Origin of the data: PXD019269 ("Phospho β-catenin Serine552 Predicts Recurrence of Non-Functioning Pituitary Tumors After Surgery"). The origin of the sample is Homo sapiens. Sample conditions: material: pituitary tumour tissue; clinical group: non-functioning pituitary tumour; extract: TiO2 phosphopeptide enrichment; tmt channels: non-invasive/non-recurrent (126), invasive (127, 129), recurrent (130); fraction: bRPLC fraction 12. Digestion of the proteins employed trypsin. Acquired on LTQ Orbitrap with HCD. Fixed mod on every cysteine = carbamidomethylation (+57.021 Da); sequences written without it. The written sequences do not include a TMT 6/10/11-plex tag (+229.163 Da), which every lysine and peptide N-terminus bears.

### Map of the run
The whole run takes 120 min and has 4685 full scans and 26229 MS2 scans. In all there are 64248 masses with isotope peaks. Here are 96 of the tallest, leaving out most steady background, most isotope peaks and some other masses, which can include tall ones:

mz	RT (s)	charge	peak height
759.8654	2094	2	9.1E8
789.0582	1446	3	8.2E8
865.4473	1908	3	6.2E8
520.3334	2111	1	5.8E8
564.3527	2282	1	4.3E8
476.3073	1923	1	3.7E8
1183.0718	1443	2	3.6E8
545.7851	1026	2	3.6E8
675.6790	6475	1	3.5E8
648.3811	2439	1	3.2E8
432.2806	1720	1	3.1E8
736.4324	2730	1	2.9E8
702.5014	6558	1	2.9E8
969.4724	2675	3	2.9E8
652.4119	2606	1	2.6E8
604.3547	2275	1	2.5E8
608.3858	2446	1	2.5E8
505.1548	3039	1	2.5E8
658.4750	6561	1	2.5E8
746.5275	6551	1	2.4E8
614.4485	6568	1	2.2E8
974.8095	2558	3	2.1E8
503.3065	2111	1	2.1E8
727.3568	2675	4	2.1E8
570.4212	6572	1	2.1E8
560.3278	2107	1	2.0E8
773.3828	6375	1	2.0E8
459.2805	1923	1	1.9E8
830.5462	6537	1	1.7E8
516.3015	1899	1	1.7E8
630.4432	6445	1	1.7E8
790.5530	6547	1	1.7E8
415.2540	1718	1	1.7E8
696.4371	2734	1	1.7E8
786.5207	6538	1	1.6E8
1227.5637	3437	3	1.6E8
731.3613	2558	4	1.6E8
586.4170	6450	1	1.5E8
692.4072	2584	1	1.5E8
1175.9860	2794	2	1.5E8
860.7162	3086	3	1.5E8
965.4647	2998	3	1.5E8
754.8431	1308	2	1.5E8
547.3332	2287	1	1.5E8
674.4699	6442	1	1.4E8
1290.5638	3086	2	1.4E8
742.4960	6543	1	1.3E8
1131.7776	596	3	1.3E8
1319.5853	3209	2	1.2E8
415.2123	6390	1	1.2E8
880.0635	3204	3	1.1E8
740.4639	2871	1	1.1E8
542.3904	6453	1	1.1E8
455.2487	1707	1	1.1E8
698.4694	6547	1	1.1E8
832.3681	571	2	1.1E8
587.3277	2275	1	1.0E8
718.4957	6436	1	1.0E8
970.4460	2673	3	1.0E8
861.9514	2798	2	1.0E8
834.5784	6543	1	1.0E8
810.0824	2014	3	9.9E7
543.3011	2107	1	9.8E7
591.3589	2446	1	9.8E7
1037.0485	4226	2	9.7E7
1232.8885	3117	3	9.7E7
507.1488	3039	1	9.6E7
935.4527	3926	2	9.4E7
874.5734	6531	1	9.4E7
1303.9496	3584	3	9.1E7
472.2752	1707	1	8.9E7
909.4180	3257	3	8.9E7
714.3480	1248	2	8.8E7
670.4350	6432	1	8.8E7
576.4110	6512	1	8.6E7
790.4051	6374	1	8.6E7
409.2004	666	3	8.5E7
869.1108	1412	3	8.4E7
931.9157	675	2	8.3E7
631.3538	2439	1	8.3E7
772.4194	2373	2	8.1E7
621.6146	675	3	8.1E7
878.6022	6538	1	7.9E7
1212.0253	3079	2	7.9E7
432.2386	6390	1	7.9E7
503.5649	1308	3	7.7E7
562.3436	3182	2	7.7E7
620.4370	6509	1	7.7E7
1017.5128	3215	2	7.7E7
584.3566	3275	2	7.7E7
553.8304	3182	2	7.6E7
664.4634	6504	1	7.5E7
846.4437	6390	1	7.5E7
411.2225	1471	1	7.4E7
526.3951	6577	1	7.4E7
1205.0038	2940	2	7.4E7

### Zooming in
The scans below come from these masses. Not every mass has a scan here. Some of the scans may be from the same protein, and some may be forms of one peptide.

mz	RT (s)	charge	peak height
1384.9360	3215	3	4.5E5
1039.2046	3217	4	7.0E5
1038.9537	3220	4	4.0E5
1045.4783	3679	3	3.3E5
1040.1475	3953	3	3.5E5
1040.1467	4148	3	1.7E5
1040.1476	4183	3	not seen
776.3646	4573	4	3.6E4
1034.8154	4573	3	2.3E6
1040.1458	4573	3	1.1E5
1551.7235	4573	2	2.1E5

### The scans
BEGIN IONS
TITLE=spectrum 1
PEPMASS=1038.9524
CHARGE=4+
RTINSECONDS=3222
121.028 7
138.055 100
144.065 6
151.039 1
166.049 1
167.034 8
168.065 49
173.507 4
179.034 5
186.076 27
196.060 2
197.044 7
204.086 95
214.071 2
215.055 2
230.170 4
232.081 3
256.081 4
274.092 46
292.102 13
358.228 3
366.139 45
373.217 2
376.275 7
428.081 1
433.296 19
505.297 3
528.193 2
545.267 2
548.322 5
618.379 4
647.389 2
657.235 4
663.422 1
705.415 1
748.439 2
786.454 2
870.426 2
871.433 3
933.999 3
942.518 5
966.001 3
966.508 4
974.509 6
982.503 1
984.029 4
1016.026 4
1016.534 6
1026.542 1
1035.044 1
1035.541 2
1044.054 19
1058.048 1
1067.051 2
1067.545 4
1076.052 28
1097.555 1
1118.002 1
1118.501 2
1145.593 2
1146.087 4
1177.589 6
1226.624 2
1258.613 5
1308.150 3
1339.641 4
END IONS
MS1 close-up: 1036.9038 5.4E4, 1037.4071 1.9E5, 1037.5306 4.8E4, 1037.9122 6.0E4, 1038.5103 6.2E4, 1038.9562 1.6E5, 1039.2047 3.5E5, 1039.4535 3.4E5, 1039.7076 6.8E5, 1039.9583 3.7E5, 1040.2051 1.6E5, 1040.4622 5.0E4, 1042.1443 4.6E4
Peak identities: y1 +K 376.275; y2 +G 433.296; y3 +D 548.322; y4 +V 647.389; y5 +T 748.439; y7 +SM(+15.99) 982.503; b2 +GA 358.228; b3 +F 505.297; b4 +I 618.379; b5 +S 705.415; b8-H2O 1035.541; ox HexNAc fragment 138.055; ox HexNAc fragment 144.065; ox HexNAc-2H2O 168.065; ox HexNAc-H2O 186.076; ox HexNAc 204.086; ox NeuAc-H2O 274.092; ox NeuAc 292.102; ox HexHexNAc 366.139; ox Hex2HexNAc 528.193; ox HexHexNAcNeuAc 657.235; Y0^2 974.509; Y1^2 1076.052; Y2^2 1177.589; Y3^2 1258.613; Y4^2 1339.641; intact tag 230.170
Proposed peptide: GAFISN(+2204.77)FSM(+15.99)TVDGK
Confidence: 90%

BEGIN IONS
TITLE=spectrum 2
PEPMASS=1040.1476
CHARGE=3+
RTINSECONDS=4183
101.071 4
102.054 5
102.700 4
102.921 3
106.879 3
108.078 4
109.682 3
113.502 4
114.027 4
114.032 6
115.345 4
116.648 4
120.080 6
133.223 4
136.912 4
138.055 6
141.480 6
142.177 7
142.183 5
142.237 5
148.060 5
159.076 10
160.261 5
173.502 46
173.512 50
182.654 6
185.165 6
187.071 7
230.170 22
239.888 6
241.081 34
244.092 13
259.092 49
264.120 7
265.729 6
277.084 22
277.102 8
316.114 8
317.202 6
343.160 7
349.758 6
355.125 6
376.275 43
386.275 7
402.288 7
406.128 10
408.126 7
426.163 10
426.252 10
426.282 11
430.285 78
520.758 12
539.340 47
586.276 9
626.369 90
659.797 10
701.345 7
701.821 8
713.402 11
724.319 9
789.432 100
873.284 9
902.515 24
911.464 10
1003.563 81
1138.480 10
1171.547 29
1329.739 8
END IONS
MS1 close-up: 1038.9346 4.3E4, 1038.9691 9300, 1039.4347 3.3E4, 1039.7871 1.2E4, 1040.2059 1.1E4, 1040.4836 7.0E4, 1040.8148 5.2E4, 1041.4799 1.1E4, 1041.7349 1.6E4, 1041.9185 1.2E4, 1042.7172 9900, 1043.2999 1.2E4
Peak identities: y1 +K 376.275; y2 +Y 539.340; y3 +S 626.369; y4 +Y 789.432; y5 +L 902.515; y6 +T 1003.563; b1 +S 317.202; b2 +L 430.285; b5 +PGE 713.402; b8 +S(+79.97)EE 1138.480; b7-H3PO4 911.464; b9-H3PO4 1171.547; a2 402.288; int. GE-CO 159.076; int. GE 187.071; int. EE-H2O 241.081; int. DQ 244.092; int. EE 259.092; int. M(+15.99)E 277.084; int. VDQ 343.160; int. M(+15.99)EE 406.128; int. EMM(+15.99) 408.126; Imm-Q 101.071; Imm-E 102.054; intact tag 230.170
Proposed peptide: SLPGES(+79.97)EEMM(+15.99)EEVDQVTLYSYK
Confidence: 98%

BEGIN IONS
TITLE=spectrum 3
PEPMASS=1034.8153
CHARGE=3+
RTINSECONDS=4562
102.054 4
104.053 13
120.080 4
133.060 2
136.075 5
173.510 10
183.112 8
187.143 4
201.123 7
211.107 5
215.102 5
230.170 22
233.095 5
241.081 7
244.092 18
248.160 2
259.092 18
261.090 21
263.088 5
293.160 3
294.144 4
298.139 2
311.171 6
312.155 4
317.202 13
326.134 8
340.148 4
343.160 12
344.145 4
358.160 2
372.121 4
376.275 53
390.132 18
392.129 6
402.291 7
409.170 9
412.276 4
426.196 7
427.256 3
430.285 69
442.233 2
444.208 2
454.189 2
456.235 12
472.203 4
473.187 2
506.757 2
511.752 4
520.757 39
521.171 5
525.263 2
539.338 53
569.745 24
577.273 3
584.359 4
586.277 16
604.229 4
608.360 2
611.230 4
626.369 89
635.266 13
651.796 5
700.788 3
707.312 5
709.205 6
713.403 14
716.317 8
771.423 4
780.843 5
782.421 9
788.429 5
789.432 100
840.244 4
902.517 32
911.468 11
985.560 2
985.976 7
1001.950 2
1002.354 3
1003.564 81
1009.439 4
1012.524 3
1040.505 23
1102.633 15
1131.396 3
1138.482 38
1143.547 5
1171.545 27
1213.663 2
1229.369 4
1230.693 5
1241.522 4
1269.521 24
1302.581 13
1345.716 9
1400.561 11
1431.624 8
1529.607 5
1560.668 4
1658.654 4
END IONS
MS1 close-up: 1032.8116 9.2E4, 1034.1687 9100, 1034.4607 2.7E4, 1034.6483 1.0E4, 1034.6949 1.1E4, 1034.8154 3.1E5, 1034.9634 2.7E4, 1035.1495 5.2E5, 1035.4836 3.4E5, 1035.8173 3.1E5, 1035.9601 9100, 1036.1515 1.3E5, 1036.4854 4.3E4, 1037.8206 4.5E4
Against scan 2, this peptide measures about 16.00 Da lighter. The peaks in common include scan 2's b5, b8, y1, y2, y3, y4, y5 and y6.
Peak identities: y1 +K 376.275; y2 +Y 539.338; y3 +S 626.369; y4 +Y 789.432; y5 +L 902.517; y6 +T 1003.564; y7 +V 1102.633; y8 +Q 1230.693; y9 +D 1345.716; b1 +S 317.202; b2 +L 430.285; b4 +PG 584.359; b5 +E 713.403; b7 +S(+79.97)E 1009.439; b8 +E 1138.482; b9 +M 1269.521; b10 +M 1400.561; b11 +E 1529.607; b12 +E 1658.654; y3-H2O 608.360; y4-H2O 771.423; y6-H2O 985.560; y8-NH3 1213.663; b2-H2O 412.276; b6-H3PO4 782.421; b7-H3PO4 911.468; b8-H3PO4 1040.505; b9-H3PO4 1171.545; b10-H3PO4 1302.581; b11-H3PO4 1431.624; b12-H3PO4 1560.668; a2 402.291; a9 1241.522; int. VT-H2O 183.112; int. VT 201.123; int. VD 215.102; int. EM-CO 233.095; int. EE-H2O 241.081; int. DQ 244.092; int. EE 259.092; int. EM 261.090; int. MM 263.088; int. EVD-H2O 326.134; int. EEV-H2O 340.148; int. VDQ 343.160; int. EVD 344.145; int. EEV 358.160; int. EEM-H2O 372.121; int. EEM 390.132; int. EMM 392.129; int. DQVT 444.208; int. EVDQ 472.203; int. EEVD 473.187; int. EEMM 521.171; int. PGES(+79.97)EE 709.205; Imm-E 102.054; Imm-M 104.053; Imm-Y 136.075; intact tag 230.170
Proposed peptide: SLPGES(+79.97)EEMMEEVDQVTLYSYK
Confidence: 99%

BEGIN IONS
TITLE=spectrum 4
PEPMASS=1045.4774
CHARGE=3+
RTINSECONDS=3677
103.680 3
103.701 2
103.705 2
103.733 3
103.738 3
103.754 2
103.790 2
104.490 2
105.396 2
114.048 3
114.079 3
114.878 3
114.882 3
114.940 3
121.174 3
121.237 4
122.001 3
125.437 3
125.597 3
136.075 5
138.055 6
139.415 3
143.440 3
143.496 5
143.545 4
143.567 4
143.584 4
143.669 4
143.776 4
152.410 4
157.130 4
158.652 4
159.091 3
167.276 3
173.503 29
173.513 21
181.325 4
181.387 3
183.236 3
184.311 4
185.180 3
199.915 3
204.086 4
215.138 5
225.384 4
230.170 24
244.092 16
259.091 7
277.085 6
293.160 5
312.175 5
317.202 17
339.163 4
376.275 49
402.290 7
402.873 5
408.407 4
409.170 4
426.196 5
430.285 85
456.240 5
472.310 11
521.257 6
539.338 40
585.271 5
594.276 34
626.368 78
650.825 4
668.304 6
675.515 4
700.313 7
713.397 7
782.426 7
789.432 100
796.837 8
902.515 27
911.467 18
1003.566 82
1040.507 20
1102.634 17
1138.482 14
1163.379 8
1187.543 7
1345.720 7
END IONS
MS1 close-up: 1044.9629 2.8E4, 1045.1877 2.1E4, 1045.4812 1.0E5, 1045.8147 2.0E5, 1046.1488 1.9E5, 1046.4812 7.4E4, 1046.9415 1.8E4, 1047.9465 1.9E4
Compared with scan 2, the neutral mass is about 15.99 Da heavier. The peaks in common include scan 2's b5, b8, y1, y2, y3, y4, y5 and y6.
Peak identities: y1 +K 376.275; y2 +Y 539.338; y3 +S 626.368; y4 +Y 789.432; y5 +L 902.515; y6 +T 1003.566; y7 +V 1102.634; y9 +DQ 1345.720; b1 +S 317.202; b2 +L 430.285; b5 +PGE 713.397; b8 +S(+79.97)EE 1138.482; b6-H3PO4 782.426; b7-H3PO4 911.467; b8-H3PO4 1040.507; b9-H3PO4 1187.543; a2 402.290; int. TL 215.138; int. DQ 244.092; int. EE 259.091; int. EM(+15.99) 277.085; Imm-Y 136.075; intact tag 230.170
Proposed peptide: SLPGES(+79.97)EEM(+15.99)M(+15.99)EEVDQVTLYSYK
Confidence: 99%

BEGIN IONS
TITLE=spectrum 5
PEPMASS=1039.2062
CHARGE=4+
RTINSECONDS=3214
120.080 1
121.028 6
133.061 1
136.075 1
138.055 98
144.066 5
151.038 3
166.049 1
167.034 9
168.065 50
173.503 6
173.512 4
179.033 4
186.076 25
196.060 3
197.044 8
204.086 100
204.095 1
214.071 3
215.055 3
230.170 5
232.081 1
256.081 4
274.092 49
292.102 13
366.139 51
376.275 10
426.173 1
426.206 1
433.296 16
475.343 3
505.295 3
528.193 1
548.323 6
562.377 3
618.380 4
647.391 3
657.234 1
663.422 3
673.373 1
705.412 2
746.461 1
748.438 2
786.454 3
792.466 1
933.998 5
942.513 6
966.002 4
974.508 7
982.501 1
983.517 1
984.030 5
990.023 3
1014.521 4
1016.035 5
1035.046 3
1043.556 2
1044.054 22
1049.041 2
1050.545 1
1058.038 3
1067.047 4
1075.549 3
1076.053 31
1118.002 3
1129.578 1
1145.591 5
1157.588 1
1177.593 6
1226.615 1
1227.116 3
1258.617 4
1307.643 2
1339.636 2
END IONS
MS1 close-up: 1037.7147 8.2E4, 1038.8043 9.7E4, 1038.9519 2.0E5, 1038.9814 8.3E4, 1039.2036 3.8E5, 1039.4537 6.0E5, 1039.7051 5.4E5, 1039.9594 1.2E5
Peak identities: y1 +K 376.275; y2 +G 433.296; y3 +D 548.323; y4 +V 647.391; y5 +T 748.438; y7 +SM(+15.99) 982.501; y8 +F 1129.578; b3 +GAF 505.295; b4 +I 618.380; b5 +S 705.412; ox HexNAc fragment 138.055; ox HexNAc fragment 144.066; ox HexNAc-2H2O 168.065; ox HexNAc-H2O 186.076; ox HexNAc 204.086; ox NeuAc-H2O 274.092; ox NeuAc 292.102; ox HexHexNAc 366.139; ox Hex2HexNAc 528.193; ox HexHexNAcNeuAc 657.234; Y0^2 974.508; Y1^2 1076.053; Y2^2 1177.593; Y3^2 1258.617; Y4^2 1339.636; Imm-F 120.080; intact tag 230.170
Proposed peptide: GAFISN(+2204.77)FSM(+15.99)TVDGK at M+1
Confidence: 90%

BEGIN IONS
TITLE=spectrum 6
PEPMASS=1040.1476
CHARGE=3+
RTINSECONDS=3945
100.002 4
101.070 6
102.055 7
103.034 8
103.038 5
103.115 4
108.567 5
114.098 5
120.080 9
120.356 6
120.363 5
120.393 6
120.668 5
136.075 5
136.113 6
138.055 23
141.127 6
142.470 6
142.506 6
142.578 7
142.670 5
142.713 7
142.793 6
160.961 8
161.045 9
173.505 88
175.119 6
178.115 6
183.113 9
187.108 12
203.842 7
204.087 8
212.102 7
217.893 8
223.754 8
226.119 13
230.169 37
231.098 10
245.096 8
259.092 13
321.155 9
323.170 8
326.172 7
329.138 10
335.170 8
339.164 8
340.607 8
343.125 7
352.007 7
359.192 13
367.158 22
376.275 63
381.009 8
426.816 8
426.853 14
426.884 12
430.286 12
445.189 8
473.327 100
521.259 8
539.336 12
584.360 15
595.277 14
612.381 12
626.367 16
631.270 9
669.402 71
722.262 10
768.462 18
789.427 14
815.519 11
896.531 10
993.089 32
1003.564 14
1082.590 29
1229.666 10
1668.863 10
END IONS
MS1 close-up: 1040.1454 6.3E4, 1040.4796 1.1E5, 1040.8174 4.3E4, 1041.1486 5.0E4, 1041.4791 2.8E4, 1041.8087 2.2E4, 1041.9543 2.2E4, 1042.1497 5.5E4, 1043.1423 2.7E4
The same precursor as scan 2, but 4 min earlier. A modification may sit on another residue here, which would move the fragments between the two sites. Shared peaks include scan 2's b2, y1, y2, y3, y4 and y6.
Peak identities: y1 +K 376.275; y2 +Y 539.336; y3 +S 626.367; y4 +Y 789.427; y6 +TL 1003.564; b2 +SL 430.286; b4 +PG 584.360; Imm-Q 101.070; Imm-E 102.055; Imm-Y 136.075; intact tag 230.169
Proposed peptide: SLPGES(+79.97)EEM(+15.99)MEEVDQVTLYSYK
Confidence: 50%
Alternatives: SLPGES(+79.97)EEMM(+15.99)EEVDQVTLYSYK 40%
Localization is not certain.

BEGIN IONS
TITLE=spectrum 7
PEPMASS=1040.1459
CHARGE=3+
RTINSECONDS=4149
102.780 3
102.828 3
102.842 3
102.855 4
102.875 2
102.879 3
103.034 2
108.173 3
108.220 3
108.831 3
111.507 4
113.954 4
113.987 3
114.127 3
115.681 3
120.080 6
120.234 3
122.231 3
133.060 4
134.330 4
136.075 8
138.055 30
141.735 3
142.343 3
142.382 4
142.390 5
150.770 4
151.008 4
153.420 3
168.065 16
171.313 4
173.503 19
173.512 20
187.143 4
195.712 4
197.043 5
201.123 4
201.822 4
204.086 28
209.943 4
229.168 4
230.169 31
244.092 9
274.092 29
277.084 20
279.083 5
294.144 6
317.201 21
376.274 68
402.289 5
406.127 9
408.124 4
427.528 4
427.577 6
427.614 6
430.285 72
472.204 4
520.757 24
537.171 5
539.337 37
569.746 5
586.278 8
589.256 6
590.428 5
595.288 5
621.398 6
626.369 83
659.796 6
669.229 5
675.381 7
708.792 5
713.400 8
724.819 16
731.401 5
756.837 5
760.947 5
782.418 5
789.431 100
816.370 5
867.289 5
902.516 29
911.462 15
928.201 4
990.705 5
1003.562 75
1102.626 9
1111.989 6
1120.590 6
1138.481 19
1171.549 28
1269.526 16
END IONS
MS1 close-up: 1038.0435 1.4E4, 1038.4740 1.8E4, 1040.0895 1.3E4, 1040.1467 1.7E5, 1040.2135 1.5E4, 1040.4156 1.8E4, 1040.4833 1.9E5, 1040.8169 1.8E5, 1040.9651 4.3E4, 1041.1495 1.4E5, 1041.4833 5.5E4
Same precursor as scan 2. Recurring here: scan 2's b5, b8, y1, y2, y3, y4, y5 and y6.
Peak identities: y1 +K 376.274; y2 +Y 539.337; y3 +S 626.369; y4 +Y 789.431; y5 +L 902.516; y6 +T 1003.562; y7 +V 1102.626; b1 +S 317.201; b2 +L 430.285; b5 +PGE 713.400; b8 +S(+79.97)EE 1138.481; b9 +M 1269.526; b6-H3PO4 782.418; b7-H3PO4 911.462; b9-H3PO4 1171.549; a2 402.289; int. VT 201.123; int. DQ 244.092; int. M(+15.99)E 277.084; int. MM(+15.99) 279.083; int. M(+15.99)EE 406.127; int. EMM(+15.99) 408.124; int. EVDQ 472.204; Imm-Y 136.075; intact tag 230.169
Proposed peptide: SLPGES(+79.97)EEMM(+15.99)EEVDQVTLYSYK
Confidence: 99%

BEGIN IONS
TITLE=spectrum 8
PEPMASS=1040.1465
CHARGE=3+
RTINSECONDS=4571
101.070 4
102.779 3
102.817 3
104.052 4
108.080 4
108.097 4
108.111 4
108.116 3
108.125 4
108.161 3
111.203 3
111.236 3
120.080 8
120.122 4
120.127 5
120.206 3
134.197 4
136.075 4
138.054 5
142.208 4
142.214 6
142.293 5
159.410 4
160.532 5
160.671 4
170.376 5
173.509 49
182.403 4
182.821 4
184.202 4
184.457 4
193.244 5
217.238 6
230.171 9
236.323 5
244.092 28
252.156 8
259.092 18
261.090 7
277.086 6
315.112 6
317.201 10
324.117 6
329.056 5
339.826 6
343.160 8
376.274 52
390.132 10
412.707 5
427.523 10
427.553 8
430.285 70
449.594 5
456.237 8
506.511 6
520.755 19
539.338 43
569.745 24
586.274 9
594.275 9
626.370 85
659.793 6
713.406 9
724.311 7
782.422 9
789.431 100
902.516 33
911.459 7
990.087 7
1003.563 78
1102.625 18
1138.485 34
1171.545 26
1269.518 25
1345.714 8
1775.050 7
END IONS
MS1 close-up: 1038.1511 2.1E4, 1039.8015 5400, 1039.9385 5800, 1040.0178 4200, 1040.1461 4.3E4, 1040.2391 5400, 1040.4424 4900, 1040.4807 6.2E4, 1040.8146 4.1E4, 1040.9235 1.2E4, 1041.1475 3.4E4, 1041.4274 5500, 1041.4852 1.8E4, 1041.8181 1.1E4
The same precursor as scan 7, but 7 min later. The peaks in common include that scan's b9, y1, y2, y3, y4, y5, y6 and y7.
Peak identities: y1 +K 376.274; y2 +Y 539.338; y3 +S 626.370; y4 +Y 789.431; y5 +L 902.516; y6 +T 1003.563; y7 +V 1102.625; y9 +DQ 1345.714; b1 +S 317.201; b2 +L 430.285; b5 +PGE 713.406; b8 +S(+79.97)EE 1138.485; b9 +M 1269.518; b6-H3PO4 782.422; b7-H3PO4 911.459; b9-H3PO4 1171.545; int. DQ 244.092; int. EE 259.092; int. EM 261.090; int. M(+15.99)E 277.086; int. VDQ 343.160; int. EEM 390.132; Imm-Q 101.070; Imm-M 104.052; Imm-Y 136.075; intact tag 230.171
Proposed peptide: SLPGES(+79.97)EEMM(+15.99)EEVDQVTLYSYK
Confidence: 99%

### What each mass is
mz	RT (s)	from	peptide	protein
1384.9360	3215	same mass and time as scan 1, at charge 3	GAFISN(+2204.77)FSM(+15.99)TVDGK	ITIH2
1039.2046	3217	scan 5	GAFISN(+2204.77)FSM(+15.99)TVDGK at M+1	ITIH2
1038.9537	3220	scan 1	GAFISN(+2204.77)FSM(+15.99)TVDGK	ITIH2
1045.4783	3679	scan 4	SLPGES(+79.97)EEM(+15.99)M(+15.99)EEVDQVTLYSYK	ITIH2
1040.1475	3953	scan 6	SLPGES(+79.97)EEM(+15.99)MEEVDQVTLYSYK (site uncertain)	ITIH2
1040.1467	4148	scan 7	SLPGES(+79.97)EEMM(+15.99)EEVDQVTLYSYK	ITIH2
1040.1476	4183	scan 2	SLPGES(+79.97)EEMM(+15.99)EEVDQVTLYSYK	ITIH2
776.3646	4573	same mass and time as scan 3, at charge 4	SLPGES(+79.97)EEMMEEVDQVTLYSYK	ITIH2
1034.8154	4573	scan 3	SLPGES(+79.97)EEMMEEVDQVTLYSYK	ITIH2
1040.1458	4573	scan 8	SLPGES(+79.97)EEMM(+15.99)EEVDQVTLYSYK	ITIH2
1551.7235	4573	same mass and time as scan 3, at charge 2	SLPGES(+79.97)EEMMEEVDQVTLYSYK	ITIH2

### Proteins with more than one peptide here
- Scans 1, 2, 3, 4, 5, 6, 7 and 8: 2 peptides of Inter-alpha-trypsin inhibitor heavy chain H2 (ITIH2, P19823). These scans cover residues 55-76 and 113-126 of its 946 residues.